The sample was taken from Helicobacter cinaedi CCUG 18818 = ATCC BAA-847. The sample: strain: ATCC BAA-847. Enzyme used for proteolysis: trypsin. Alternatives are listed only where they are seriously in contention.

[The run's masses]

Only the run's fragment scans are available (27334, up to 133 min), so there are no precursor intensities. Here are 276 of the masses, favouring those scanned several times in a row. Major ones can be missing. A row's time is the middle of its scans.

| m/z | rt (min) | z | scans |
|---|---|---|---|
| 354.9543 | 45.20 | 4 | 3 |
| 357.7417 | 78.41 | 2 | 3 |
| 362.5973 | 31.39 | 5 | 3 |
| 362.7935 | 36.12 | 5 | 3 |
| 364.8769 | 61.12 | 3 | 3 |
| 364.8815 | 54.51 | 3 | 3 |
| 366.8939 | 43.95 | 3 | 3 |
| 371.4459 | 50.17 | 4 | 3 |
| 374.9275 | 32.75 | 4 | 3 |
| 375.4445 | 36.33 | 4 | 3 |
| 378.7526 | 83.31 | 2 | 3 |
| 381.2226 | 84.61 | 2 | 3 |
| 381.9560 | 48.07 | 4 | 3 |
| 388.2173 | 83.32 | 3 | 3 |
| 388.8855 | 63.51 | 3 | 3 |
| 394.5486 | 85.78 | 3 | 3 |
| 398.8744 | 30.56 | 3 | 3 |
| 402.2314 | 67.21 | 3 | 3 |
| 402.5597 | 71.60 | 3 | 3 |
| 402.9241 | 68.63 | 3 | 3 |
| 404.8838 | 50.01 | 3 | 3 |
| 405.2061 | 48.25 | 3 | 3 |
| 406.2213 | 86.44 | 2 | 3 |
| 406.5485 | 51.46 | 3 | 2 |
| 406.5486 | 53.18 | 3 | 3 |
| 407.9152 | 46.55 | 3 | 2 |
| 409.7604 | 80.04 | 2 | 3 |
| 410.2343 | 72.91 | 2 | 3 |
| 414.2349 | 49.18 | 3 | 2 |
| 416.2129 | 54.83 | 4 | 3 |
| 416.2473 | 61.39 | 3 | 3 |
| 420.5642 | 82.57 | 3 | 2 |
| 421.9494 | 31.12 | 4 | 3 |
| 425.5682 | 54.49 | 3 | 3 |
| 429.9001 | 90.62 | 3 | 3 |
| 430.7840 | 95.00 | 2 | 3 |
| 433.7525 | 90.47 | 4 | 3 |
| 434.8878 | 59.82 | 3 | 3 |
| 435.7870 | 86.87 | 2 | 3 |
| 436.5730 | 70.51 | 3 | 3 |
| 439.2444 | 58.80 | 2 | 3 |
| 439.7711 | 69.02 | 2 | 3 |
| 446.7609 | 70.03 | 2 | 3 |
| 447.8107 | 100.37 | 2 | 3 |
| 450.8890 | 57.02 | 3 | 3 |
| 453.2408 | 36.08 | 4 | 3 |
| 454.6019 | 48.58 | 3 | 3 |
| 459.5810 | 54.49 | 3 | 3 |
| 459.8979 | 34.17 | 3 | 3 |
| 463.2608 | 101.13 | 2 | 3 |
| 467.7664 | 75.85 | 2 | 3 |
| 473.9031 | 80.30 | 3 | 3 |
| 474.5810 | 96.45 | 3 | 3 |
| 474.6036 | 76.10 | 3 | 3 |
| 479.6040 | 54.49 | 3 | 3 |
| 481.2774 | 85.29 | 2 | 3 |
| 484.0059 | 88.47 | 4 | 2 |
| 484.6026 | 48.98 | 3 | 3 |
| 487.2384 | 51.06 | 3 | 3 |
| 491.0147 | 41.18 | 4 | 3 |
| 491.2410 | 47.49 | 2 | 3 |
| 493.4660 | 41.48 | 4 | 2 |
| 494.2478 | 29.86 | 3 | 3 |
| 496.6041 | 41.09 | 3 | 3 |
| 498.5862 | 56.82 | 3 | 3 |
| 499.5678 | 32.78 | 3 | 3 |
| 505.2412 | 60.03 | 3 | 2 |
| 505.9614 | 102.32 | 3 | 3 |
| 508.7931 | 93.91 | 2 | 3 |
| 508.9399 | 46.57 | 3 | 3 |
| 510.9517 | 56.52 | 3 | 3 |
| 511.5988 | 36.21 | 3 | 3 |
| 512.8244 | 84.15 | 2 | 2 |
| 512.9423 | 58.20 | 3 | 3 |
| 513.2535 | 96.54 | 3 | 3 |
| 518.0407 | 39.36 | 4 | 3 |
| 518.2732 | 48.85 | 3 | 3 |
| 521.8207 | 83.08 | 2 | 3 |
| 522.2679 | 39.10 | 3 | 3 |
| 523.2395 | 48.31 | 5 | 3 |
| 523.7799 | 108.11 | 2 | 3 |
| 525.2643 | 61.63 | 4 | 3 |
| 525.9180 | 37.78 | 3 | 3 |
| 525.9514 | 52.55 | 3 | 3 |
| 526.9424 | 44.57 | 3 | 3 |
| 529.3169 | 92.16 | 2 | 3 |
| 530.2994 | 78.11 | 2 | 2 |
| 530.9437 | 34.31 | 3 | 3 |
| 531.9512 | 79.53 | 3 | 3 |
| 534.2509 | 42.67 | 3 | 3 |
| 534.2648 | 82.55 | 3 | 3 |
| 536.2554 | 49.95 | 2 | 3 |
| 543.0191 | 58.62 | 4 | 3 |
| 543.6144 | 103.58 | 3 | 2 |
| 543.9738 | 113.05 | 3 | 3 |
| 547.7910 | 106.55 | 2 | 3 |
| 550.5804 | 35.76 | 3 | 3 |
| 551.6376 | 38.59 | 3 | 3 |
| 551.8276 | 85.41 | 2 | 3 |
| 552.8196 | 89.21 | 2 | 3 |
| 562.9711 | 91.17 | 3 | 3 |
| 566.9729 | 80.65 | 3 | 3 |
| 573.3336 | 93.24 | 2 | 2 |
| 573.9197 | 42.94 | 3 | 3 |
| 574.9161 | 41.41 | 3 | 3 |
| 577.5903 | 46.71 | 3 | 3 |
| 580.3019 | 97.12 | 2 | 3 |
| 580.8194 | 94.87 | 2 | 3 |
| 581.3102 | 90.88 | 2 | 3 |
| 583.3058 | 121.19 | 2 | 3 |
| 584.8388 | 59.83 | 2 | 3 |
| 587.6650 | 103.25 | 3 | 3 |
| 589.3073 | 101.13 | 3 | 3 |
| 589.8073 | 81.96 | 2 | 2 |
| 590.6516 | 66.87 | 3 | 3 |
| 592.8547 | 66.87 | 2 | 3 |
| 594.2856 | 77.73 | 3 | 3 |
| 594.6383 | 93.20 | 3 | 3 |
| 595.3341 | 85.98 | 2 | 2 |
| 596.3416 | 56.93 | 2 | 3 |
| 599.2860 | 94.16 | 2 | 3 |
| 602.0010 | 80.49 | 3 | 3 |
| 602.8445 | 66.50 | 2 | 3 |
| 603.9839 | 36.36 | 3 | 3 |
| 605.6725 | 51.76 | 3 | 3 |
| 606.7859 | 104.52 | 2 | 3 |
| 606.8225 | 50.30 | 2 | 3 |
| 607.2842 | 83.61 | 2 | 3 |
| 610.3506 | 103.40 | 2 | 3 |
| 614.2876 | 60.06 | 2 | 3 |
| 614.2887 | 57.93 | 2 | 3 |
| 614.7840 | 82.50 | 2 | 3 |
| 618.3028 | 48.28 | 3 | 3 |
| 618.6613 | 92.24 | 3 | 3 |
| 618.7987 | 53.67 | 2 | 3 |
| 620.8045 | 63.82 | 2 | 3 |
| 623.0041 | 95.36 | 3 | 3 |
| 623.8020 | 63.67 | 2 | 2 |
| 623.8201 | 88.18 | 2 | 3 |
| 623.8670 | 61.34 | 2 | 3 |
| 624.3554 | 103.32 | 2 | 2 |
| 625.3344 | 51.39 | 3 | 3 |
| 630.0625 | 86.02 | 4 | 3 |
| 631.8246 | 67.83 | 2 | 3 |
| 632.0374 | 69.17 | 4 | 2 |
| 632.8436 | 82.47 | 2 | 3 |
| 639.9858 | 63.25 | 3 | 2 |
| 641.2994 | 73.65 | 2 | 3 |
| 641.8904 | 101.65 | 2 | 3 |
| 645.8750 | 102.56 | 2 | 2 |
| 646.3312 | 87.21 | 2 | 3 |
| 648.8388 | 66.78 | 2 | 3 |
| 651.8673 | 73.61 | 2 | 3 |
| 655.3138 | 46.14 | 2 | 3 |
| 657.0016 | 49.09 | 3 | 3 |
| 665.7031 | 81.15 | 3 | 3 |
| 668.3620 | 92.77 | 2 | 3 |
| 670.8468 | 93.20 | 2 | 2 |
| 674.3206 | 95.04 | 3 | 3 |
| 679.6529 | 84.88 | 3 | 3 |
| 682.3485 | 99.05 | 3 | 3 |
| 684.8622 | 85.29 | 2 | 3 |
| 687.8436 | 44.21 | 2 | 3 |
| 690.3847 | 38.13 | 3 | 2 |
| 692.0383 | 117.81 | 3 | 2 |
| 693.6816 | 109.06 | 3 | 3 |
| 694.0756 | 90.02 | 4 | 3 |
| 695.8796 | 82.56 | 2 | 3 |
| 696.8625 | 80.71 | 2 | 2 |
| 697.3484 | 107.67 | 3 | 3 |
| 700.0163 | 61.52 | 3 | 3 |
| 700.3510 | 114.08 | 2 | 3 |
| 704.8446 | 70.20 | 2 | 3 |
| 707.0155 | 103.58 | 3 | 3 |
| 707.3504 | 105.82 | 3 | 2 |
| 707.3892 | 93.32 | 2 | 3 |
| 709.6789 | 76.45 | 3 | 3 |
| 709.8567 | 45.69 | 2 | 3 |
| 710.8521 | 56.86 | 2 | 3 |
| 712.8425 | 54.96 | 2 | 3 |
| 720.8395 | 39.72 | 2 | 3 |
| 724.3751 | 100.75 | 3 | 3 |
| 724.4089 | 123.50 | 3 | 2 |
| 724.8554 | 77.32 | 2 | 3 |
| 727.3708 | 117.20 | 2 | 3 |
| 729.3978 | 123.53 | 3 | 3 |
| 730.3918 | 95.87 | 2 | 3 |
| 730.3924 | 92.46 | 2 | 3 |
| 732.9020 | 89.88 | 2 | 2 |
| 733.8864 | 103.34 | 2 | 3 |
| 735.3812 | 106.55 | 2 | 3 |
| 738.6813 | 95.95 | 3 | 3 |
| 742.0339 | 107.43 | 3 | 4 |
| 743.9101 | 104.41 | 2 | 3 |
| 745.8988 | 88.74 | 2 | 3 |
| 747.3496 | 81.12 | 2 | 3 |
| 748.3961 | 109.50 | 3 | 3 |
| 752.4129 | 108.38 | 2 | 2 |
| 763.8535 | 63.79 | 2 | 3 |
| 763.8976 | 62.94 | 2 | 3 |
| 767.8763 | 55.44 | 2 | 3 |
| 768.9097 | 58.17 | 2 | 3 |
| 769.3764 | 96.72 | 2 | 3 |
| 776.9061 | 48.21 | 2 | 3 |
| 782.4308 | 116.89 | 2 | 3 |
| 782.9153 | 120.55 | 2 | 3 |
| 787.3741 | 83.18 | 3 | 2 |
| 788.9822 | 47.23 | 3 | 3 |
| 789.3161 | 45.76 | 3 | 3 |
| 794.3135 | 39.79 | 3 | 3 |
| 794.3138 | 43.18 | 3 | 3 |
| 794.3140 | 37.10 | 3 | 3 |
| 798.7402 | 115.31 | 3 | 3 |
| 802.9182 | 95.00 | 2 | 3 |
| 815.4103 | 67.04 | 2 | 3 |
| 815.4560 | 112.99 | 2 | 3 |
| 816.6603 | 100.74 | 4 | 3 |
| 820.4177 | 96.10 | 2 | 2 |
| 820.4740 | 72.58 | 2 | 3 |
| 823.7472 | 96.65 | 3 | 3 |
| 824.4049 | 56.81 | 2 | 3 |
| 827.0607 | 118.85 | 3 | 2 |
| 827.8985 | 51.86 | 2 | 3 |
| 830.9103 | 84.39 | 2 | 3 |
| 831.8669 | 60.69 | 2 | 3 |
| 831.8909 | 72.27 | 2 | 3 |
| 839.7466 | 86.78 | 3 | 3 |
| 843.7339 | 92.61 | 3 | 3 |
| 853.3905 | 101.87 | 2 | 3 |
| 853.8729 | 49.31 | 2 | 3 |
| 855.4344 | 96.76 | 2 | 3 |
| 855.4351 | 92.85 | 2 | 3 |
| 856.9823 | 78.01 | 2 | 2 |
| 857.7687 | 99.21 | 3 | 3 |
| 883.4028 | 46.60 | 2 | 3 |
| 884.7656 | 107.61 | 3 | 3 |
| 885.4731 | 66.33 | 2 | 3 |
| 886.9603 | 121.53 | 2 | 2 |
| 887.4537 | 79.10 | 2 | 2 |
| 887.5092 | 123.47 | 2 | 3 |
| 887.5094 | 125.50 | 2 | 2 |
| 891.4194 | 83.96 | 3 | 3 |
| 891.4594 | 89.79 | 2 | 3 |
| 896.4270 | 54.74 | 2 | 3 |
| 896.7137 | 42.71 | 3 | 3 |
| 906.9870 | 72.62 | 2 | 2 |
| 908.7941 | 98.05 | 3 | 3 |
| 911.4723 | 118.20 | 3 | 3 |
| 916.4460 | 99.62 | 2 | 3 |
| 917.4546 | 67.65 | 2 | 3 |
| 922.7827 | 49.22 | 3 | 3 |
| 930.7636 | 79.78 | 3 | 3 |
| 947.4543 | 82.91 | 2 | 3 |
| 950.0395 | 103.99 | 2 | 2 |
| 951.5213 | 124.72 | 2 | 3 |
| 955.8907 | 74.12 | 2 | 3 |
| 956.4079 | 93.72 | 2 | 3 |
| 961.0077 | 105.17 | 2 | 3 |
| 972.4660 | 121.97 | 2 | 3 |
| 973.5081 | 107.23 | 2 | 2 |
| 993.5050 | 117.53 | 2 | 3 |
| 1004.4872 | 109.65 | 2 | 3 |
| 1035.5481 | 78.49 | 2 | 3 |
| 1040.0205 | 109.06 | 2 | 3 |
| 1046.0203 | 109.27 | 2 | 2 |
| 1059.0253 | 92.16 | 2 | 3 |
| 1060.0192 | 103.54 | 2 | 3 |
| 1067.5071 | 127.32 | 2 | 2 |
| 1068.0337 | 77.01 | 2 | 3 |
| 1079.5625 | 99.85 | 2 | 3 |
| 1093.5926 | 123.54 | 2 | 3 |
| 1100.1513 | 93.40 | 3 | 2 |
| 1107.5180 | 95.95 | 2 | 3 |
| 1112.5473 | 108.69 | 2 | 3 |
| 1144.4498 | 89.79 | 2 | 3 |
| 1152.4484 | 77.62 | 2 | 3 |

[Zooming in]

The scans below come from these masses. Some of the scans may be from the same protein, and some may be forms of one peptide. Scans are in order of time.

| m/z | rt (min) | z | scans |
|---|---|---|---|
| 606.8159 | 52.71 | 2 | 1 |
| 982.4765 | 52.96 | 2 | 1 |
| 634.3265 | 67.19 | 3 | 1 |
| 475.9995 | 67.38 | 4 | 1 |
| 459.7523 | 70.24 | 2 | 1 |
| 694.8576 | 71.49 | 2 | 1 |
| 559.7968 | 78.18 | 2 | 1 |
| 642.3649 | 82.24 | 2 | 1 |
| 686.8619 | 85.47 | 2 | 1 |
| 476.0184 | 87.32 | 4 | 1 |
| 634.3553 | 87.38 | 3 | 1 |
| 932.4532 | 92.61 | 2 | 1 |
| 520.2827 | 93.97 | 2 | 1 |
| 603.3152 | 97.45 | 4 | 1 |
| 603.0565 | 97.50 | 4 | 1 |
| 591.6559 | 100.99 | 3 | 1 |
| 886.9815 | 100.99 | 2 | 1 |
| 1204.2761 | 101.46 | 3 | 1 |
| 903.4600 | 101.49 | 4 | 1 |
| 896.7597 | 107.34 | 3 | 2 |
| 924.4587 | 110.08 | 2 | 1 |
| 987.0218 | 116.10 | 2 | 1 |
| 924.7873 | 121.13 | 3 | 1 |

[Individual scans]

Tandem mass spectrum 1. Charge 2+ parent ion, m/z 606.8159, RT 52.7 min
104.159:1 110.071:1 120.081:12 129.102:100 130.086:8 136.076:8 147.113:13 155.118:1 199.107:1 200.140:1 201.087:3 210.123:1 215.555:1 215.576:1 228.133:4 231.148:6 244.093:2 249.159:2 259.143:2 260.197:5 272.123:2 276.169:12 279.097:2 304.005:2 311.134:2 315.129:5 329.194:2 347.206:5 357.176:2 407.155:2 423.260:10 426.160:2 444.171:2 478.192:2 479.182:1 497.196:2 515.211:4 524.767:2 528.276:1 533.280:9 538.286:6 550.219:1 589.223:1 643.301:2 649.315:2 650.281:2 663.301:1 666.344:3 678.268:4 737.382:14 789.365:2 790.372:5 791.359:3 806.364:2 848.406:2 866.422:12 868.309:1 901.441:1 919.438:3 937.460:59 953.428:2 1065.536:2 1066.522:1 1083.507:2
Assigned peaks:
m/z 120.081: immonium F
m/z 129.102: y_1-H2O
m/z 130.086: y_1-NH3
m/z 136.076: immonium Y
m/z 147.113: y_1
m/z 200.140: internal-KA
m/z 201.087: internal-AE
m/z 244.093: internal-QD
m/z 259.143: b_2-NH3
m/z 260.197: y_2
m/z 272.123: internal-AEA
m/z 276.169: b_2
m/z 279.097: internal-DY
m/z 315.129: internal-AQD
m/z 329.194: b_3-H2O
m/z 347.206: b_3
m/z 407.155: internal-QDY
m/z 423.260: y_3
m/z 444.171: internal-EAQD
m/z 478.192: internal-AQDY
m/z 533.280: y_9++
m/z 538.286: y_4
m/z 649.315: y_5-NH3
m/z 666.344: y_5
m/z 737.382: y_6
m/z 790.372: b_7
m/z 848.406: y_7-H2O
m/z 866.422: y_7
m/z 937.460: y_8
m/z 953.428: b_8
m/z 1066.522: b_9
Proposed peptide: FKAEAQDYLK (prob. 99%)

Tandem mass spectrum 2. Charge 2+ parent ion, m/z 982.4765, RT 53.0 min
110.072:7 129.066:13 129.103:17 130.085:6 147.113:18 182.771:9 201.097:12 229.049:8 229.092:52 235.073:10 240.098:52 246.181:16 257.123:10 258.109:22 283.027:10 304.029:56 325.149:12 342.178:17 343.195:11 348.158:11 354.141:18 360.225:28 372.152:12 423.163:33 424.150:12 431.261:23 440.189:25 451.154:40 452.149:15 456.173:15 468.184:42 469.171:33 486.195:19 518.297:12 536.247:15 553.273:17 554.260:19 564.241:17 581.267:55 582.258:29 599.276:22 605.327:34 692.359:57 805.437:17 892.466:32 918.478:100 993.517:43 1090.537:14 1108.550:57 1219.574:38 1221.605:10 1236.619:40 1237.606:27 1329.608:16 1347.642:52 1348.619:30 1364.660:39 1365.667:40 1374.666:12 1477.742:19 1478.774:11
Assigned peaks:
m/z 129.103: y_1-H2O
m/z 130.085: y_1-NH3
m/z 147.113: y_1
m/z 201.097: internal-NN-CO
m/z 229.092: internal-NN
m/z 240.098: b_2-H2O
m/z 246.181: y_2
m/z 257.123: internal-QQ
m/z 258.109: b_2
m/z 342.178: internal-NNI
m/z 343.195: y_3-NH3
m/z 354.141: b_3-H2O
m/z 360.225: y_3
m/z 372.152: b_3
m/z 431.261: y_4
m/z 468.184: b_4-H2O
m/z 469.171: b_4-NH3
m/z 486.195: b_4
m/z 518.297: y_5
m/z 581.267: b_5-H2O
m/z 582.258: b_5-NH3
m/z 599.276: b_5
m/z 605.327: y_6
m/z 692.359: y_7
m/z 805.437: y_8
m/z 892.466: y_9
m/z 993.517: y_10
m/z 1090.537: y_11-H2O
m/z 1108.550: y_11
m/z 1219.574: y_12-NH3
m/z 1236.619: y_12
m/z 1347.642: y_13-NH3
m/z 1364.660: y_13
m/z 1365.667: y_13 isotope
m/z 1477.742: y_14
Proposed peptide: EQNNIQQDTSLSSSANVK picked at isotope +1 (prob. 99%)

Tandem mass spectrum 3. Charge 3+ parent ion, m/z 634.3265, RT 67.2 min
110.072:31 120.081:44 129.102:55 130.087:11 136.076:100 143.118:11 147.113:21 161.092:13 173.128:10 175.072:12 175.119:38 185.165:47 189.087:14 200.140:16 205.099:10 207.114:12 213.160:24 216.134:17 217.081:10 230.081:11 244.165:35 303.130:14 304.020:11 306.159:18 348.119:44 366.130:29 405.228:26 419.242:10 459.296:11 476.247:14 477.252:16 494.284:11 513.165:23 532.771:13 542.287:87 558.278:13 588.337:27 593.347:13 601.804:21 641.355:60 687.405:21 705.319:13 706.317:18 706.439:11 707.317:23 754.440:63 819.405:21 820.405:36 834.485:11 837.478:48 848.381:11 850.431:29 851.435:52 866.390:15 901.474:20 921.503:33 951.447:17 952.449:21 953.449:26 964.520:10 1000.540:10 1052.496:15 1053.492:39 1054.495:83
Assigned peaks:
m/z 120.081: immonium F
m/z 129.102: y_1-H2O
m/z 130.087: y_1-NH3
m/z 147.113: y_1
m/z 189.087: a_2
m/z 217.081: b_2
m/z 244.165: y_2
m/z 459.296: y_4
m/z 588.337: y_5
m/z 687.405: y_6
m/z 820.405: b_15-NH3++
m/z 848.381: b_8-H2O
m/z 866.390: b_8
m/z 921.503: y_8
Proposed peptide: TDKEAFSSISFVESKPK picked at isotope +1 (prob. 99%)

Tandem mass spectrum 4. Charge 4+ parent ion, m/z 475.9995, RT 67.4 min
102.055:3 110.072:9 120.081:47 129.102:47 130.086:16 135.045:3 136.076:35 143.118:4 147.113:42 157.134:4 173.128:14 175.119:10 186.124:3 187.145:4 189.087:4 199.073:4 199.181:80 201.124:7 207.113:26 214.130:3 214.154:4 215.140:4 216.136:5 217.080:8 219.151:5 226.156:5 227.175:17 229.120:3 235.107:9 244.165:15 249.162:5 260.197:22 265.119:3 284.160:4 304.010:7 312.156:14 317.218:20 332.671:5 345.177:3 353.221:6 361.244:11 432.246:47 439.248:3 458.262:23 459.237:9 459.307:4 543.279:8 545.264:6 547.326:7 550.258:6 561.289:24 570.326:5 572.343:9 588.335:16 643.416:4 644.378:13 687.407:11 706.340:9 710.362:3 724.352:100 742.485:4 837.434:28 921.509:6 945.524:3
Assigned peaks:
m/z 102.055: immonium E
m/z 120.081: immonium F
m/z 129.102: y_1-H2O
m/z 130.086: y_1-NH3
m/z 147.113: y_1
m/z 189.087: a_2
m/z 199.073: b_2-H2O
m/z 217.080: b_2
m/z 226.156: y_2-H2O
m/z 244.165: y_2
m/z 345.177: b_3
m/z 545.264: b_5
m/z 570.326: y_5-H2O
m/z 588.335: y_5
m/z 687.407: y_6
m/z 921.509: y_8
Proposed peptide: TDKEAFSSISFVESKPK picked at isotope +1 (prob. 99%)

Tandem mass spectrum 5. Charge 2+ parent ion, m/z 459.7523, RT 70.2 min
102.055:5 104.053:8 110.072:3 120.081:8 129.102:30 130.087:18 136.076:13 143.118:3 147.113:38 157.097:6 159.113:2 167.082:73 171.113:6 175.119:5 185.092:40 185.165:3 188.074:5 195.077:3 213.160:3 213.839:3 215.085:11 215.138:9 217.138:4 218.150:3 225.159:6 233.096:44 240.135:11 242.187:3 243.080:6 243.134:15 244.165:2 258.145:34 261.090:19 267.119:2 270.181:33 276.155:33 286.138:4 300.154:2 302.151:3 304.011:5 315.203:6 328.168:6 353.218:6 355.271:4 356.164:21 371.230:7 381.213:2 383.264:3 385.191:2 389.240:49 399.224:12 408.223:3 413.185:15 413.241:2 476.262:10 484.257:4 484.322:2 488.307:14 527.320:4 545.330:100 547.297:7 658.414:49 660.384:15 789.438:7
Assigned peaks:
m/z 102.055: a_1
m/z 104.053: immonium M
m/z 129.102: y_1-H2O
m/z 130.087: y_1-NH3
m/z 143.118: internal-LG-CO
m/z 147.113: y_1
m/z 157.097: internal-GV
m/z 171.113: internal-LG
m/z 185.165: internal-VL-CO
m/z 213.160: internal-VL
m/z 215.138: internal-LE-CO
m/z 233.096: a_2
m/z 243.080: b_2-H2O
m/z 243.134: internal-LE
m/z 258.145: y_2-H2O
m/z 261.090: b_2
m/z 270.181: internal-LGV
m/z 276.155: y_2
m/z 302.151: internal-MLG
m/z 356.164: b_3-H2O
m/z 371.230: y_3-H2O
m/z 383.264: internal-LGVL
m/z 389.240: y_3
m/z 399.224: internal-GVLE
m/z 413.185: b_4-H2O
m/z 488.307: y_4
m/z 527.320: y_5-H2O
m/z 545.330: y_5
m/z 658.414: y_6
Proposed peptide: EMLGVLEK (prob. 99%)

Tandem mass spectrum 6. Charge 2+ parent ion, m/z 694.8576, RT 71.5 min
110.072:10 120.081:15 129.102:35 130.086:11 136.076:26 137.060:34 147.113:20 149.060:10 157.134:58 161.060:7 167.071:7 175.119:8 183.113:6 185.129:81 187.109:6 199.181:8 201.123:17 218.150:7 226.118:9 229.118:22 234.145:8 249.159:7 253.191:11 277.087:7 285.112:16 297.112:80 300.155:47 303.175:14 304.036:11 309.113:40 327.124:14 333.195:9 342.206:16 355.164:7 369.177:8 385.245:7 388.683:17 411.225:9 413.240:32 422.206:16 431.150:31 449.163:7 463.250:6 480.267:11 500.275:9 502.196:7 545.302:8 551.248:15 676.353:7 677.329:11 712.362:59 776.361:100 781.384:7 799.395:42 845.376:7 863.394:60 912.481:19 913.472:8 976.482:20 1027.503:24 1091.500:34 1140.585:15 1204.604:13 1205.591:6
Assigned peaks:
m/z 129.102: y_1-H2O
m/z 130.086: y_1-NH3
m/z 147.113: y_1
m/z 157.134: a_2
m/z 185.129: b_2
m/z 300.155: internal-ALD
m/z 355.164: internal-PQE
m/z 385.245: a_4
m/z 388.683: y_6++
m/z 413.240: b_4
m/z 422.206: y_3
m/z 502.196: internal-PQEM(ox)
m/z 551.248: y_4
m/z 712.362: y_6-CH4SO
m/z 776.361: y_6
m/z 799.395: y_7-CH4SO
m/z 845.376: y_7-H2O
m/z 863.394: y_7
m/z 912.481: y_8-CH4SO
m/z 976.482: y_8
m/z 1027.503: y_9-CH4SO
m/z 1091.500: y_9
m/z 1140.585: y_10-CH4SO
m/z 1204.604: y_10
Proposed peptide: IALDLSPQEM(ox)QK (prob. 99%)

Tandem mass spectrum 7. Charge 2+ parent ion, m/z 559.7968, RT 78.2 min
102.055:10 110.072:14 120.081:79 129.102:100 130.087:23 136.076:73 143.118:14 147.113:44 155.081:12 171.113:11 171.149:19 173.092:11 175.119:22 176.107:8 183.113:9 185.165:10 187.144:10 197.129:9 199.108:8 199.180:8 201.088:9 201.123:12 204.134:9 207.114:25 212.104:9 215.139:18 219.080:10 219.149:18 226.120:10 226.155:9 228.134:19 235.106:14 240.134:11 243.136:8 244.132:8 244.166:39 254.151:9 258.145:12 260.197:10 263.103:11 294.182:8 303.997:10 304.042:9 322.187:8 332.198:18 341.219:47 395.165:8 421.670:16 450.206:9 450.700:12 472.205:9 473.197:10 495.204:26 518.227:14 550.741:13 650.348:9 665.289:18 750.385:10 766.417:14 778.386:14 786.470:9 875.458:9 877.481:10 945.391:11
Assigned peaks:
m/z 120.081: immonium F
m/z 129.102: y_1-H2O
m/z 130.087: y_1-NH3
m/z 136.076: immonium Y
m/z 147.113: y_1
m/z 226.155: y_2-H2O
m/z 244.166: y_2
m/z 341.219: y_3
m/z 518.227: b_4
m/z 665.289: b_5
m/z 750.385: a_6
m/z 778.386: b_6
Proposed peptide: (pyro)-QYKDFLPPK (prob. 99%)

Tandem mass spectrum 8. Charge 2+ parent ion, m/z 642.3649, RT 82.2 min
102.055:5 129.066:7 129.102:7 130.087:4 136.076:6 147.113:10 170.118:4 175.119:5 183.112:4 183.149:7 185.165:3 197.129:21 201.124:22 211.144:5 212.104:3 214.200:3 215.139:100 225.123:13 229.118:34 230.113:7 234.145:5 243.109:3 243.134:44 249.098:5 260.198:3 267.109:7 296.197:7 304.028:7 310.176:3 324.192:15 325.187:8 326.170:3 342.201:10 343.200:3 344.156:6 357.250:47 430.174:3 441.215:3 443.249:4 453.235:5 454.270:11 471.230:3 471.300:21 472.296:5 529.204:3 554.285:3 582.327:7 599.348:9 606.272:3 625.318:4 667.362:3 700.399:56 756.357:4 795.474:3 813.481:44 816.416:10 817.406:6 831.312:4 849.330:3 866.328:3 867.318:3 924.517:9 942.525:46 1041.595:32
Assigned peaks:
m/z 102.055: a_1
m/z 129.102: y_1-H2O
m/z 130.087: y_1-NH3
m/z 147.113: y_1
m/z 183.149: internal-PL-CO
m/z 201.124: internal-VE-CO
m/z 211.144: internal-PL
m/z 212.104: internal-NP
m/z 215.139: a_2
m/z 225.123: b_2-H2O
m/z 229.118: internal-VE
m/z 230.113: internal-TQ
m/z 243.109: internal-QN
m/z 243.134: b_2
m/z 260.198: y_2
m/z 324.192: b_3-H2O
m/z 325.187: internal-NPL
m/z 342.201: b_3
m/z 343.200: internal-ITQ
m/z 344.156: internal-TQN
m/z 357.250: y_3
m/z 443.249: internal-VEIT
m/z 453.235: b_4-H2O
m/z 454.270: y_4-NH3
m/z 582.327: y_5-NH3
m/z 599.348: y_5
m/z 667.362: b_6-H2O
m/z 700.399: y_6
m/z 795.474: y_7-H2O
m/z 813.481: y_7
m/z 924.517: y_8-H2O
m/z 942.525: y_8
m/z 1041.595: y_9
Proposed peptide: EIVEITQNPLK (prob. 99%)

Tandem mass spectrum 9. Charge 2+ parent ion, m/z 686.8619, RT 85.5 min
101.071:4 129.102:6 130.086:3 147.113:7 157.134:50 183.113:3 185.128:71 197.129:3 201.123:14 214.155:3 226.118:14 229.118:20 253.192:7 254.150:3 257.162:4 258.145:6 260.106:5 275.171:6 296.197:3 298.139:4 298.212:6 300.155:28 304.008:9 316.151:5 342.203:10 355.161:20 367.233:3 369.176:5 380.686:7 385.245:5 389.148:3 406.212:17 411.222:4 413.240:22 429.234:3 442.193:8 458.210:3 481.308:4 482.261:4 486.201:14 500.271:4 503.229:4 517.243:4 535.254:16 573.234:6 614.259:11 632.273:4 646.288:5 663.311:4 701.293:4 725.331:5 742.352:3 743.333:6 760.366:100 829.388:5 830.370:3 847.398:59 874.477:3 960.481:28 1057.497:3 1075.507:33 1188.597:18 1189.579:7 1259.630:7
Compared with scan 6, the neutral mass is about 15.99 Da lighter. Recurring here: that scan's b_2, b_4 and y_1. Shifted by that mass, divided by the ion's charge: scan 6's y_3 to 406.212, y_4 to 535.254, y_6 to 760.366, y_6++ to 380.686, y_7 to 847.398.
Assigned peaks:
m/z 101.071: immonium Q
m/z 129.102: y_1-H2O
m/z 130.086: y_1-NH3
m/z 147.113: y_1
m/z 157.134: a_2
m/z 183.113: internal-LS-H2O
m/z 185.128: b_2
m/z 201.123: internal-LS
m/z 226.118: internal-PQ
m/z 229.118: internal-LD
m/z 257.162: y_2-H2O
m/z 258.145: y_2-NH3
m/z 260.106: internal-MQ
m/z 275.171: y_2
m/z 298.139: internal-DLS-H2O
m/z 298.212: b_3
m/z 300.155: internal-ALD
m/z 316.151: internal-DLS
m/z 342.203: internal-LDL
m/z 355.161: internal-PQE
m/z 380.686: y_6++
m/z 385.245: a_4
m/z 389.148: internal-QEM
m/z 406.212: y_3
m/z 413.240: b_4
m/z 429.234: internal-LDLS
m/z 442.193: internal-SPQE
m/z 486.201: internal-PQEM
m/z 517.243: y_4-H2O
m/z 535.254: y_4
m/z 614.259: internal-PQEMQ
m/z 646.288: y_5-NH3
m/z 663.311: y_5
m/z 742.352: y_6-H2O
m/z 743.333: y_6-NH3
m/z 760.366: y_6
m/z 829.388: y_7-H2O
m/z 830.370: y_7-NH3
m/z 847.398: y_7
m/z 960.481: y_8
m/z 1057.497: y_9-H2O
m/z 1075.507: y_9
m/z 1188.597: y_10
m/z 1259.630: y_11
Proposed peptide: IALDLSPQEMQK (prob. 99%)

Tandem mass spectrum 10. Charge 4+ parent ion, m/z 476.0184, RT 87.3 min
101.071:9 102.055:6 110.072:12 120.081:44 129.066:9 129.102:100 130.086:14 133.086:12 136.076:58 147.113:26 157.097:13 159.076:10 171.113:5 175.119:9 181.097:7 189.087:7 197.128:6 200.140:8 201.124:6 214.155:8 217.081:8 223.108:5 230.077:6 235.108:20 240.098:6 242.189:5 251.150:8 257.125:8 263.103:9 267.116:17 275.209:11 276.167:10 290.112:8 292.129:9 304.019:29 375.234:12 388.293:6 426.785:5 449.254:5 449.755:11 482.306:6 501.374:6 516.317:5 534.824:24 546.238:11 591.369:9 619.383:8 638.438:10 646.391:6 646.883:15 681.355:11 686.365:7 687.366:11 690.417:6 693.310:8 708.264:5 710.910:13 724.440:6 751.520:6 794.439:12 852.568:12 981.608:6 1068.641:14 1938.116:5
Assigned peaks:
m/z 101.071: immonium Q
m/z 102.055: immonium E
m/z 110.072: immonium H
m/z 129.102: a_2
m/z 130.086: y_1-NH3
m/z 136.076: immonium Y
m/z 147.113: y_1
m/z 157.097: b_2
m/z 189.087: internal-SE-CO
m/z 201.124: internal-IS
m/z 217.081: internal-SE
m/z 251.150: internal-LH
m/z 257.125: internal-QQ
m/z 275.209: y_2
m/z 292.129: internal-YQ
m/z 388.293: y_3
m/z 426.785: y_7++
m/z 482.306: y_8-H2O++
m/z 501.374: y_4
m/z 534.824: y_9++
m/z 591.369: y_10++
m/z 638.438: y_5
m/z 646.391: y_11-H2O++
m/z 646.883: y_11-NH3++
m/z 710.910: y_12-NH3++
m/z 751.520: y_6
m/z 852.568: y_7
m/z 981.608: y_8
m/z 1068.641: y_9
Proposed peptide: GVGSYQQISETLHLIKK (prob. 99%)

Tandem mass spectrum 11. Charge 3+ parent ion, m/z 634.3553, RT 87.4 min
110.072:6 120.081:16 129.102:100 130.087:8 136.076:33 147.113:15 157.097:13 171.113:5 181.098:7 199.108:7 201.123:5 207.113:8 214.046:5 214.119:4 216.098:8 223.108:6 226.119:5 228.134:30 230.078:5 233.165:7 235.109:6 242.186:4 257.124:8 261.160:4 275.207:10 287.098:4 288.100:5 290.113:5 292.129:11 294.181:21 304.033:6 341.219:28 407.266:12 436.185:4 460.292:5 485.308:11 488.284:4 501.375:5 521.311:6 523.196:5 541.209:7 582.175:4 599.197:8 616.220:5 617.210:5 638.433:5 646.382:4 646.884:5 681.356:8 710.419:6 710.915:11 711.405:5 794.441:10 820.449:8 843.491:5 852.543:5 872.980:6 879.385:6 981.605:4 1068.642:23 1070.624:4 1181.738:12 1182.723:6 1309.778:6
Same neutral mass as scan 10, at another charge and at about the same time. Shared peaks include scan 10's b_2, y_1, y_2, y_4, y_5, y_8 and y_9.
Assigned peaks:
m/z 110.072: immonium H
m/z 129.102: a_2
m/z 130.087: y_1-NH3
m/z 136.076: immonium Y
m/z 147.113: y_1
m/z 157.097: b_2
m/z 201.123: internal-IS
m/z 214.119: b_3
m/z 242.186: internal-IK
m/z 257.124: internal-QQ
m/z 275.207: y_2
m/z 292.129: internal-YQ
m/z 501.375: y_4
m/z 638.433: y_5
m/z 646.382: y_11-H2O++
m/z 646.884: y_11-NH3++
m/z 710.419: y_12-H2O++
m/z 710.915: y_12-NH3++
m/z 872.980: y_15++
m/z 981.605: y_8
m/z 1068.642: y_9
m/z 1181.738: y_10
m/z 1309.778: y_11
Proposed peptide: GVGSYQQISETLHLIKK (prob. 99%)

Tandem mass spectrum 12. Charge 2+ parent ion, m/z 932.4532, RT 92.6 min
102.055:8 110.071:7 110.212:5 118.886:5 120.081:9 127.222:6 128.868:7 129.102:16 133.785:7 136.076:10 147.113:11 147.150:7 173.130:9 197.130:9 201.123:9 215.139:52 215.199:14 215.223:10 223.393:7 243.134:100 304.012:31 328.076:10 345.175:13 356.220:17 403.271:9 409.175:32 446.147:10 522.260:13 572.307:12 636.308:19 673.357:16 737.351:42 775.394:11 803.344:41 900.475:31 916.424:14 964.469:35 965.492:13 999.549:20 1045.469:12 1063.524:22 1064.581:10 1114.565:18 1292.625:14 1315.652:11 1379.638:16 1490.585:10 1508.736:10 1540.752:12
Assigned peaks:
m/z 102.055: immonium E
m/z 129.102: y_1-H2O
m/z 147.113: y_1
m/z 215.139: a_2
m/z 243.134: b_2
m/z 345.175: y_3-CH4SO
m/z 356.220: b_3
m/z 409.175: y_3
m/z 522.260: y_4
m/z 572.307: y_5-CH4SO
m/z 636.308: y_5
m/z 673.357: y_6-CH4SO
m/z 737.351: y_6
m/z 900.475: y_8-CH4SO
m/z 964.469: y_8
m/z 999.549: y_9-CH4SO
m/z 1063.524: y_9
m/z 1292.625: y_11
m/z 1315.652: y_12-CH4SO
m/z 1379.638: y_12
Proposed peptide: LELESNDVNLTNIM(ox)DK (prob. 99%)

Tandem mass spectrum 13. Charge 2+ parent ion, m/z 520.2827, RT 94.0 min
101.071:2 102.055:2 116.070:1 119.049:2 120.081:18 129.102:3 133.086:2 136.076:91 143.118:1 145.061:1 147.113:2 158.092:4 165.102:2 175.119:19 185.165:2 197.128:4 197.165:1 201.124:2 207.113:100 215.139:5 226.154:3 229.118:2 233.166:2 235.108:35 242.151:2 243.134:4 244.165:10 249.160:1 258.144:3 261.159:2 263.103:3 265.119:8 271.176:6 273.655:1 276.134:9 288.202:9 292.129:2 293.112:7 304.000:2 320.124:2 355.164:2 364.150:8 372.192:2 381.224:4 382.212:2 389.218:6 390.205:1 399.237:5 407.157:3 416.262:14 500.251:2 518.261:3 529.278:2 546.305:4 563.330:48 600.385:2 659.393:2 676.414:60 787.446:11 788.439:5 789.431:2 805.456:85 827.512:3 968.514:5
Assigned peaks:
m/z 101.071: immonium Q
m/z 102.055: immonium E
m/z 120.081: immonium F
m/z 136.076: immonium Y
m/z 158.092: y_1-NH3
m/z 175.119: y_1
m/z 207.113: a_2
m/z 215.139: internal-EL-CO
m/z 233.166: internal-LF-CO
m/z 235.108: b_2
m/z 242.151: internal-QI
m/z 243.134: internal-EL
m/z 261.159: internal-LF
m/z 265.119: internal-YE-CO
m/z 271.176: y_2-NH3
m/z 273.655: y_4-NH3++
m/z 276.134: internal-FQ
m/z 288.202: y_2
m/z 293.112: internal-YE
m/z 364.150: b_3
m/z 372.192: internal-ELF-H2O
m/z 389.218: internal-LFQ
m/z 390.205: internal-ELF
m/z 399.237: y_3-NH3
m/z 416.262: y_3
m/z 518.261: internal-ELFQ
m/z 546.305: y_4-NH3
m/z 563.330: y_4
m/z 659.393: y_5-NH3
m/z 676.414: y_5
m/z 787.446: y_6-H2O
m/z 805.456: y_6
m/z 968.514: y_7
Proposed peptide: AYELFQIR (prob. 99%)

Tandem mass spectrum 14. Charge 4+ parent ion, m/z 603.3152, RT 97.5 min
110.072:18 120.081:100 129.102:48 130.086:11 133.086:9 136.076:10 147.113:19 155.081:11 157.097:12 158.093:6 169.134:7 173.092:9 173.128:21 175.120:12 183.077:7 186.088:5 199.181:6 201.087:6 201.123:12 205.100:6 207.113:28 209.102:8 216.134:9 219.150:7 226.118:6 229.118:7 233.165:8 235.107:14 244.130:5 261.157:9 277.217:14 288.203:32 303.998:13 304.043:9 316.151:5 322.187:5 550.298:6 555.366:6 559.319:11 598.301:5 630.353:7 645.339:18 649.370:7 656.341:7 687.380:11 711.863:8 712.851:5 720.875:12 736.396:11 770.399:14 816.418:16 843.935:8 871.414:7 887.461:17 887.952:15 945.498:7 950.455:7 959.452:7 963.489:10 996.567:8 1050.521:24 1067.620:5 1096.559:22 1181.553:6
Assigned peaks:
m/z 120.081: immonium F
m/z 129.102: y_1-H2O
m/z 130.086: y_1-NH3
m/z 136.076: immonium Y
m/z 147.113: y_1
m/z 173.092: a_2
m/z 183.077: b_2-H2O
m/z 201.087: b_2
m/z 316.151: internal-VES
m/z 598.301: precursor-H2O++++
m/z 656.341: y_11++
m/z 711.863: y_12-H2O++
m/z 720.875: y_12++
m/z 770.399: y_13++
m/z 843.935: y_14++
m/z 871.414: y_7
m/z 887.461: y_15++
m/z 950.455: b_9-H2O
m/z 1096.559: y_9
Proposed peptide: EAFSSISFVESKPKDEYGFIK picked at isotope +2 (prob. 90%)

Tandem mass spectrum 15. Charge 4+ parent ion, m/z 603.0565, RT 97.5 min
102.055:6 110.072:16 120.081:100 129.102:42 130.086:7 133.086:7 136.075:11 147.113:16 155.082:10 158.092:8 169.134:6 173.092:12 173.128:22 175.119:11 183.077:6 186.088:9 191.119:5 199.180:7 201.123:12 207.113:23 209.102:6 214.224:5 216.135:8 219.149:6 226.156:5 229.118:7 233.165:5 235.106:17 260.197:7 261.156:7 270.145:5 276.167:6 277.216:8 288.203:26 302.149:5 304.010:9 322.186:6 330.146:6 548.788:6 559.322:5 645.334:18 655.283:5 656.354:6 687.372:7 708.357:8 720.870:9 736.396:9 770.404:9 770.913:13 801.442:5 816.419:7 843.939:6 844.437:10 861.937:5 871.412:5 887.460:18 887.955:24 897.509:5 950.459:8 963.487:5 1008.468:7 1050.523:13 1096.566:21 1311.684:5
Assigned peaks:
m/z 102.055: a_1
m/z 120.081: immonium F
m/z 129.102: y_1-H2O
m/z 130.086: y_1-NH3
m/z 136.075: immonium Y
m/z 147.113: y_1
m/z 173.092: a_2
m/z 183.077: b_2-H2O
m/z 260.197: y_2
m/z 330.146: b_3-H2O
m/z 548.788: y_9++
m/z 656.354: y_11++
m/z 720.870: y_12++
m/z 770.404: y_13++
m/z 843.939: y_14++
m/z 844.437: y_14++ isotope
m/z 871.412: y_7
m/z 887.460: y_15++
m/z 887.955: y_15++ isotope
m/z 950.459: b_9-H2O
m/z 1096.566: y_9
m/z 1311.684: y_11
Proposed peptide: EAFSSISFVESKPKDEYGFIK picked at isotope +1 (prob. 90%)

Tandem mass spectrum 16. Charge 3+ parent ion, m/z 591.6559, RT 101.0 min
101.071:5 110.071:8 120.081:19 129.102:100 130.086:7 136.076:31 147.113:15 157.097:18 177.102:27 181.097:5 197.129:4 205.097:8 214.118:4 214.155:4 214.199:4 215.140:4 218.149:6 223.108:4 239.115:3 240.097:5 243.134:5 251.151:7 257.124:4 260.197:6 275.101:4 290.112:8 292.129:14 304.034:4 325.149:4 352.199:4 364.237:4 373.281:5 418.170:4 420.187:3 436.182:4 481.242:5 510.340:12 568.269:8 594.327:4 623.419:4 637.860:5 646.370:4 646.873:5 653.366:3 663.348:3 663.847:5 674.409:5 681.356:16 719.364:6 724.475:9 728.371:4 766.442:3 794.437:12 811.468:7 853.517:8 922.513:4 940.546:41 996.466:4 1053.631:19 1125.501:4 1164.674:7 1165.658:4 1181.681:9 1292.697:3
Against scan 11, the neutral mass is about 128.10 Da lighter. Shared peaks include that scan's b_2, b_3 and y_1. Shifted by that mass: scan 11's y_4 to 373.281 (y_3 here), y_5 to 510.340 (y_4 here), y_8 to 853.517 (y_7 here), y_9 to 940.546 (y_8 here), y_10 to 1053.631 (y_9 here).
Assigned peaks:
m/z 101.071: immonium Q
m/z 110.071: immonium H
m/z 129.102: a_2
m/z 130.086: y_1-NH3
m/z 136.076: immonium Y
m/z 147.113: y_1
m/z 157.097: b_2
m/z 197.129: internal-TL-H2O
m/z 214.118: b_3
m/z 215.140: internal-TL
m/z 251.151: internal-LH
m/z 257.124: internal-QQ
m/z 260.197: y_2
m/z 292.129: internal-YQ
m/z 352.199: internal-TLH
m/z 364.237: internal-LHL
m/z 373.281: y_3
m/z 420.187: internal-YQQ
m/z 436.182: internal-GSYQ
m/z 481.242: internal-ETLH
m/z 510.340: y_4
m/z 623.419: y_5
m/z 646.370: y_11-H2O++
m/z 646.873: y_11-H2O++ isotope
m/z 724.475: y_6
m/z 853.517: y_7
m/z 940.546: y_8
m/z 1053.631: y_9
m/z 1181.681: y_10
Proposed peptide: GVGSYQQISETLHLIK (prob. 99%)

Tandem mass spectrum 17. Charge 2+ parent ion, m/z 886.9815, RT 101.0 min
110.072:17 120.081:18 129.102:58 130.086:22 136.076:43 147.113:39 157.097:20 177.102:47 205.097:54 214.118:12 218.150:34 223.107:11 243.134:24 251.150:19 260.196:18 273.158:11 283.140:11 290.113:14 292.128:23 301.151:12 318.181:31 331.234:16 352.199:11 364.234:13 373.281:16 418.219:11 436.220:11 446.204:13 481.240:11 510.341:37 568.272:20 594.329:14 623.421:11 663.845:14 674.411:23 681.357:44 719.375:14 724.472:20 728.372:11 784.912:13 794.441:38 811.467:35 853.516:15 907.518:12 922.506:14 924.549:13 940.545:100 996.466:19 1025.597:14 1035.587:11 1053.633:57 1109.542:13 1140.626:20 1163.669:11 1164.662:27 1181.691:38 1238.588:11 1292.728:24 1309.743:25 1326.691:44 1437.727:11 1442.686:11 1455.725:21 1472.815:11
Same neutral mass as scan 16, in a different charge state and at about the same time. Shared peaks include scan 16's y_3, y_4, y_5, y_6, y_7, y_8, y_9 and y_10.
Assigned peaks:
m/z 110.072: immonium H
m/z 129.102: a_2
m/z 130.086: y_1-NH3
m/z 136.076: immonium Y
m/z 147.113: y_1
m/z 157.097: b_2
m/z 214.118: b_3
m/z 251.150: internal-LH
m/z 260.196: y_2
m/z 273.158: a_4
m/z 283.140: b_4-H2O
m/z 292.128: internal-YQ
m/z 301.151: b_4
m/z 352.199: internal-TLH
m/z 364.234: internal-LHL
m/z 373.281: y_3
m/z 446.204: b_5-H2O
m/z 481.240: internal-ETLH
m/z 510.341: y_4
m/z 623.421: y_5
m/z 724.472: y_6
m/z 853.516: y_7
m/z 940.545: y_8
m/z 1053.633: y_9
m/z 1163.669: y_10-H2O
m/z 1164.662: y_10-NH3
m/z 1181.691: y_10
m/z 1292.728: y_11-NH3
m/z 1309.743: y_11
m/z 1472.815: y_12
Proposed peptide: GVGSYQQISETLHLIK (prob. 99%)
Apparently also in the isolation window: GFLEGEDTLHTLEIAK, 2+, precursor 886.96. Ions: b_2 205.097, y_2 218.150, b_3 318.181, y_3 331.234, y_6 674.411, y_7 811.467, y_8 924.549, y_9 1025.597, y_10 1140.626, y_12 1326.691, b_13 1442.686, y_13 1455.725

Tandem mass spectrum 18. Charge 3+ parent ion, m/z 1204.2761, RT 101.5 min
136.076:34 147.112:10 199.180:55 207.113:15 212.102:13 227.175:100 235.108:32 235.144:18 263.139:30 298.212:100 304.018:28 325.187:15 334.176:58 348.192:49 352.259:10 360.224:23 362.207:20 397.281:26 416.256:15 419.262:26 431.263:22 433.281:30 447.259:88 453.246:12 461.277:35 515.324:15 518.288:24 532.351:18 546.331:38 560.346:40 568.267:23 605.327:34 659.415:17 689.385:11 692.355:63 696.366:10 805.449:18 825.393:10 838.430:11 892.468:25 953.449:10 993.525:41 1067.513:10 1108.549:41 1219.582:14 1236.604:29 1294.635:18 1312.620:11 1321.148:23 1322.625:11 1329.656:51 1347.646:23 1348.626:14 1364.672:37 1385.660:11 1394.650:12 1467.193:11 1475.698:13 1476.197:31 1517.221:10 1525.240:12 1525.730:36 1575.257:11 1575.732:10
Assigned peaks:
m/z 136.076: immonium Y
m/z 147.112: y_1
m/z 199.180: a_2
m/z 207.113: internal-AY-CO
m/z 212.102: internal-PN
m/z 227.175: b_2
m/z 235.108: internal-AY
m/z 235.144: internal-YV-CO
m/z 263.139: internal-YV
m/z 298.212: b_3
m/z 325.187: internal-PNL
m/z 334.176: internal-AYV
m/z 348.192: internal-LAY
m/z 360.224: y_3
m/z 362.207: internal-YVV
m/z 431.263: y_4
m/z 433.281: a_4
m/z 447.259: internal-LAYV
m/z 453.246: internal-PNLQ
m/z 461.277: b_4
m/z 518.288: y_5
m/z 532.351: a_5
m/z 560.346: b_5
m/z 605.327: y_6
m/z 659.415: b_6
m/z 692.355: y_7
m/z 696.366: internal-PNLQDK
m/z 805.449: y_8
m/z 892.468: y_9
m/z 993.525: y_10
m/z 1108.549: y_11
m/z 1219.582: y_12-NH3
m/z 1236.604: y_12
m/z 1321.148: y_24-NH3++
m/z 1329.656: y_24++
m/z 1347.646: y_13-NH3
m/z 1364.672: y_13
m/z 1385.660: y_25-NH3++
m/z 1467.193: y_26-NH3++
m/z 1475.698: y_26++
m/z 1476.197: y_26++ isotope
m/z 1525.240: y_27++
m/z 1525.730: y_27++ isotope
Proposed peptide: ILAYVVYEPNLQDKEQNNIQQDTSLSSSANVK picked at isotope +2 (prob. 95%)

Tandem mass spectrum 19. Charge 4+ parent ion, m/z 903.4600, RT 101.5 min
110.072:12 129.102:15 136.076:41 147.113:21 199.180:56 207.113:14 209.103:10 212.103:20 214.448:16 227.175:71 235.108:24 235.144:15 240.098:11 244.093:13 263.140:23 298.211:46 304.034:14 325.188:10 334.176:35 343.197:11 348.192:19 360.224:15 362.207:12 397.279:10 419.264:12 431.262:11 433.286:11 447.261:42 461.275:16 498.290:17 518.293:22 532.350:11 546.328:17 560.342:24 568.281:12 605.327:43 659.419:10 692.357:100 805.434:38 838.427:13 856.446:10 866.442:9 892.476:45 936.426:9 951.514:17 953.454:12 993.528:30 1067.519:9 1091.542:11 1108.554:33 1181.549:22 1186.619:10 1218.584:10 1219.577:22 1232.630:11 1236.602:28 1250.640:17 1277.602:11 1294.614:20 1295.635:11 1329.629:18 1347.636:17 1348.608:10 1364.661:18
Assigned peaks:
m/z 129.102: y_1-H2O
m/z 136.076: immonium Y
m/z 147.113: y_1
m/z 199.180: a_2
m/z 207.113: internal-AY-CO
m/z 212.103: internal-PN
m/z 227.175: b_2
m/z 235.108: internal-AY
m/z 235.144: internal-YV-CO
m/z 244.093: internal-QD
m/z 263.140: internal-YV
m/z 298.211: b_3
m/z 325.188: internal-PNL
m/z 334.176: internal-AYV
m/z 343.197: y_3-NH3
m/z 348.192: internal-LAY
m/z 360.224: y_3
m/z 362.207: internal-YVV
m/z 431.262: y_4
m/z 447.261: internal-LAYV
m/z 461.275: b_4
m/z 518.293: y_5
m/z 532.350: a_5
m/z 560.342: b_5
m/z 605.327: y_6
m/z 659.419: b_6
m/z 692.357: y_7
m/z 805.434: y_8
m/z 892.476: y_9
m/z 951.514: b_8
m/z 993.528: y_10
m/z 1091.542: y_11-NH3
m/z 1108.554: y_11
m/z 1218.584: y_12-H2O
m/z 1219.577: y_12-NH3
m/z 1236.602: y_12
m/z 1329.629: y_24++
m/z 1347.636: y_13-NH3
m/z 1364.661: y_13
Proposed peptide: ILAYVVYEPNLQDKEQNNIQQDTSLSSSANVK picked at isotope +2 (prob. 98%)

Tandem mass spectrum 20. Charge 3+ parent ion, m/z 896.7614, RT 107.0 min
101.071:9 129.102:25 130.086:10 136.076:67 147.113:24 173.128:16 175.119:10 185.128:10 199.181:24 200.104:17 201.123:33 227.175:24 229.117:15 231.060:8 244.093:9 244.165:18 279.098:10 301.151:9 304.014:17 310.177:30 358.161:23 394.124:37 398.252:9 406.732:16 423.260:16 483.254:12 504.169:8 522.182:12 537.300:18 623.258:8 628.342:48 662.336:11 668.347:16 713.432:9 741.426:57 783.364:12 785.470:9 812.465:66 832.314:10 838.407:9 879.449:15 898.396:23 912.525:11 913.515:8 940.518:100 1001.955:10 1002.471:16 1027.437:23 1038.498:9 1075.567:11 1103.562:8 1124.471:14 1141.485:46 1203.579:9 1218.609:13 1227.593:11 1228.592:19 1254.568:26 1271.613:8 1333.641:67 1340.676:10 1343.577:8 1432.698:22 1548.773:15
Assigned peaks:
m/z 101.071: immonium Q
m/z 129.102: y_1-H2O
m/z 130.086: y_1-NH3
m/z 136.076: immonium Y
m/z 147.113: y_1
m/z 185.128: internal-LA
m/z 200.104: internal-AQ
m/z 231.060: internal-DD
m/z 244.093: internal-NE
m/z 279.098: internal-YD
m/z 310.177: y_2
m/z 394.124: internal-YDD
m/z 398.252: b_3
m/z 406.732: b_7++
m/z 423.260: y_3
m/z 522.182: internal-QYDD
m/z 537.300: y_4
m/z 628.342: b_5
m/z 668.347: y_5
m/z 713.432: a_6
m/z 741.426: b_6
m/z 783.364: y_6
m/z 812.465: b_7
m/z 898.396: y_7
m/z 912.525: a_8
m/z 940.518: b_8
m/z 1027.437: y_8
m/z 1124.471: y_9-NH3
m/z 1141.485: y_9
m/z 1218.609: b_10
m/z 1254.568: y_10
m/z 1333.641: b_11
m/z 1432.698: b_12
Proposed peptide: RIQTELAQYDDVINEDDMNLYK picked at isotope +2 (prob. 99%)

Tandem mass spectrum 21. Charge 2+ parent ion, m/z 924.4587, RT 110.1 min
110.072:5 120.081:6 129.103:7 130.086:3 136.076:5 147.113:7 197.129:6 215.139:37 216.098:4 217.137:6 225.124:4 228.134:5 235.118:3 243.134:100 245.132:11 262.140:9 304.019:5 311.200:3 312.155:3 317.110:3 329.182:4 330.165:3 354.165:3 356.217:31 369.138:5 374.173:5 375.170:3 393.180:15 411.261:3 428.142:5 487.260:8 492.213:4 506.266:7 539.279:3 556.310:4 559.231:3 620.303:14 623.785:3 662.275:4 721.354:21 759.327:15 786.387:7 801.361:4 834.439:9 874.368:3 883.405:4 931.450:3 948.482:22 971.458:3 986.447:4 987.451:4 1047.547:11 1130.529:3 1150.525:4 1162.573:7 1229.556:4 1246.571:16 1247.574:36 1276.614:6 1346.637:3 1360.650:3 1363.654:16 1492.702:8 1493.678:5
Compared with scan 12, the neutral mass is about 15.99 Da lighter. Recurring here: scan 12's b_2, b_3 and y_1. Moved by the same mass: that scan's y_3 to 393.180, y_4 to 506.266, y_6 to 721.354, y_8 to 948.482, y_9 to 1047.547.
Assigned peaks:
m/z 129.103: y_1-H2O
m/z 130.086: y_1-NH3
m/z 147.113: y_1
m/z 215.139: a_2
m/z 216.098: internal-TN
m/z 217.137: internal-IM-CO
m/z 225.124: b_2-H2O
m/z 228.134: internal-NL
m/z 243.134: b_2
m/z 245.132: internal-IM
m/z 262.140: y_2
m/z 312.155: internal-LES-H2O
m/z 317.110: internal-SND
m/z 329.182: internal-NLT
m/z 330.165: internal-LES
m/z 356.217: b_3
m/z 375.170: y_3-H2O
m/z 393.180: y_3
m/z 506.266: y_4
m/z 620.303: y_5
m/z 721.354: y_6
m/z 801.361: b_7
m/z 834.439: y_7
m/z 883.405: b_8-NH3
m/z 931.450: y_8-NH3
m/z 948.482: y_8
m/z 1047.547: y_9
m/z 1162.573: y_10
m/z 1276.614: y_11
m/z 1346.637: y_12-NH3
m/z 1363.654: y_12
m/z 1492.702: y_13
Proposed peptide: LELESNDVNLTNIMDK (prob. 99%)

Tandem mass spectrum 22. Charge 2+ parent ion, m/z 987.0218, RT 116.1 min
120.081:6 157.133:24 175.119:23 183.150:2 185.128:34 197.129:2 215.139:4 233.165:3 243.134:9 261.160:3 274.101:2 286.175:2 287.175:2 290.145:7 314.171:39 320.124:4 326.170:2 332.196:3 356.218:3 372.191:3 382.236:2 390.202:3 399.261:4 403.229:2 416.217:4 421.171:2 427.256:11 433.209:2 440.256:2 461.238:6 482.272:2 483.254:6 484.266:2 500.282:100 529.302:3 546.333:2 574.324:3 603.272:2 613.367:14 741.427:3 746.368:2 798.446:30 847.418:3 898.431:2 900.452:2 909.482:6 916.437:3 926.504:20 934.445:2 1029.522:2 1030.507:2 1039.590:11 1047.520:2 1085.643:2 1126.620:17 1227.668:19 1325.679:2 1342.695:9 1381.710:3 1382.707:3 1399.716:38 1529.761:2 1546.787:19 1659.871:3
Assigned peaks:
m/z 120.081: immonium F
m/z 157.133: a_2
m/z 175.119: y_1
m/z 185.128: b_2
m/z 215.139: internal-LE-CO
m/z 233.165: internal-LF-CO
m/z 243.134: internal-LE
m/z 261.160: internal-LF
m/z 274.101: internal-GDT
m/z 286.175: a_3
m/z 290.145: y_2
m/z 314.171: b_3
m/z 320.124: internal-FGD
m/z 326.170: internal-PID
m/z 356.218: internal-LEL
m/z 372.191: internal-ELF-H2O
m/z 390.202: internal-ELF
m/z 399.261: a_4
m/z 403.229: y_3
m/z 421.171: internal-FGDT
m/z 427.256: b_4
m/z 433.209: internal-LFGD
m/z 482.272: y_4-H2O
m/z 483.254: y_4-NH3
m/z 500.282: y_4
m/z 574.324: b_5
m/z 613.367: y_5
m/z 741.427: y_6
m/z 746.368: b_7
m/z 798.446: y_7
m/z 847.418: b_8
m/z 909.482: y_8-NH3
m/z 916.437: b_9-H2O
m/z 926.504: y_8
m/z 934.445: b_9
m/z 1029.522: b_10-H2O
m/z 1039.590: y_9
m/z 1126.620: y_10
m/z 1227.668: y_11
m/z 1325.679: y_12-NH3
m/z 1342.695: y_12
m/z 1381.710: y_13-H2O
m/z 1382.707: y_13-H2O isotope
m/z 1399.716: y_13
m/z 1529.761: y_14-NH3
m/z 1546.787: y_14
m/z 1659.871: y_15
Proposed peptide: ALELFGDTSLQGQIPIDR (prob. 99%)

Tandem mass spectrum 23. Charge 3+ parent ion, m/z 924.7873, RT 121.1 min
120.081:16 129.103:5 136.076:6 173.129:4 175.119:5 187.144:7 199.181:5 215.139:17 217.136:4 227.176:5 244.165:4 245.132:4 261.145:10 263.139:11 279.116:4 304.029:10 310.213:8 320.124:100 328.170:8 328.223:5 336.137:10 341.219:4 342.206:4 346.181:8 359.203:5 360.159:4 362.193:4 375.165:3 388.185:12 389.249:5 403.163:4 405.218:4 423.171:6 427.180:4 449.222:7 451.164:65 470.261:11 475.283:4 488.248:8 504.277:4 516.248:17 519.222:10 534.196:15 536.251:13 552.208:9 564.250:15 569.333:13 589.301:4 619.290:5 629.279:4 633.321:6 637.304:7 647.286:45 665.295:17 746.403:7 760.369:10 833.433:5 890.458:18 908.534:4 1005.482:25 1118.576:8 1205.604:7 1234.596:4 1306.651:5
Assigned peaks:
m/z 136.076: immonium Y
m/z 175.119: y_1
m/z 199.181: a_2
m/z 227.176: b_2
m/z 310.213: b_3-H2O
m/z 328.223: b_3
m/z 389.249: y_3
m/z 504.277: y_4
m/z 633.321: y_5
m/z 746.403: y_6
m/z 833.433: y_7
m/z 890.458: y_8
m/z 1005.482: y_9
m/z 1118.576: y_10
m/z 1205.604: y_11
m/z 1306.651: y_12
Proposed peptide: LLTLYGLC(cam)SQMGETSLDGSLEDTLR (prob. 99%)

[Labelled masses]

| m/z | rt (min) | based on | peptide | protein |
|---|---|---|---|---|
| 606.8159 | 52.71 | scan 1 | FKAEAQDYLK | Lipoprotein (A0AAI8MLV0) |
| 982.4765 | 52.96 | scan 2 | EQNNIQQDTSLSSSANVK picked at isotope +1 | Lipoprotein (A0AAI8MLV0) |
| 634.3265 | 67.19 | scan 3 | TDKEAFSSISFVESKPK picked at isotope +1 | Lipoprotein (A0AAI8MLV0) |
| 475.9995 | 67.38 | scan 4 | TDKEAFSSISFVESKPK picked at isotope +1 | Lipoprotein (A0AAI8MLV0) |
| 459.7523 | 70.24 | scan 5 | EMLGVLEK | Lipoprotein (A0AAI8MLV0) |
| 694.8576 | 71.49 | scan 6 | IALDLSPQEM(ox)QK | Lipoprotein (A0AAI8MLV0) |
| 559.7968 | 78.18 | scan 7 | (pyro)-QYKDFLPPK | Lipoprotein (A0AAI8MLV0) |
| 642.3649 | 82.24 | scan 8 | EIVEITQNPLK | Lipoprotein (A0AAI8MLV0) |
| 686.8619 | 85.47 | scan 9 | IALDLSPQEMQK | Lipoprotein (A0AAI8MLV0) |
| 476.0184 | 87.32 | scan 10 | GVGSYQQISETLHLIKK | Lipoprotein (A0AAI8MLV0) |
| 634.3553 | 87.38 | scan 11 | GVGSYQQISETLHLIKK | Lipoprotein (A0AAI8MLV0) |
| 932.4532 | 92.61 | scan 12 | LELESNDVNLTNIM(ox)DK | Lipoprotein (A0AAI8MLV0) |
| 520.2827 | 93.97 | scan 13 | AYELFQIR | Lipoprotein (A0AAI8MLV0) |
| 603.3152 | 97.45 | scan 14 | EAFSSISFVESKPKDEYGFIK picked at isotope +2 | Lipoprotein (A0AAI8MLV0) |
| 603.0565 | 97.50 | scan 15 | EAFSSISFVESKPKDEYGFIK picked at isotope +1 | Lipoprotein (A0AAI8MLV0) |
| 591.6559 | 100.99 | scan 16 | GVGSYQQISETLHLIK | Lipoprotein (A0AAI8MLV0) |
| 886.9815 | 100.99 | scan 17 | GVGSYQQISETLHLIK | Lipoprotein (A0AAI8MLV0) |
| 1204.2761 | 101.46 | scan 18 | ILAYVVYEPNLQDKEQNNIQQDTSLSSSANVK picked at isotope +2 | Lipoprotein (A0AAI8MLV0) |
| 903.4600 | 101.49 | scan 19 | ILAYVVYEPNLQDKEQNNIQQDTSLSSSANVK picked at isotope +2 | Lipoprotein (A0AAI8MLV0) |
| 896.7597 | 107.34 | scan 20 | RIQTELAQYDDVINEDDMNLYK picked at isotope +2 | Lipoprotein (A0AAI8MLV0) |
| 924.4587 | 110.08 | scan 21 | LELESNDVNLTNIMDK | Lipoprotein (A0AAI8MLV0) |
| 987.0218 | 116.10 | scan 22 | ALELFGDTSLQGQIPIDR | Lipoprotein (A0AAI8MLV0) |
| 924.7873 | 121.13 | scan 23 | LLTLYGLC(cam)SQMGETSLDGSLEDTLR | Lipoprotein (A0AAI8MLV0) |

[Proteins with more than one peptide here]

- Scans 1, 2, 3, 4, 5, 6, 7, 8, 9, 10, 11, 12, 13, 14, 15, 16, 17, 18, 19, 20, 21, 22 and 23: 16 peptides of Lipoprotein (HCBAA847_0715, A0AAI8MLV0). These scans cover residues 38-85, 97-113, 180-223, 231-248, 277-284, 293-303 and 390-455 of its 663 residues.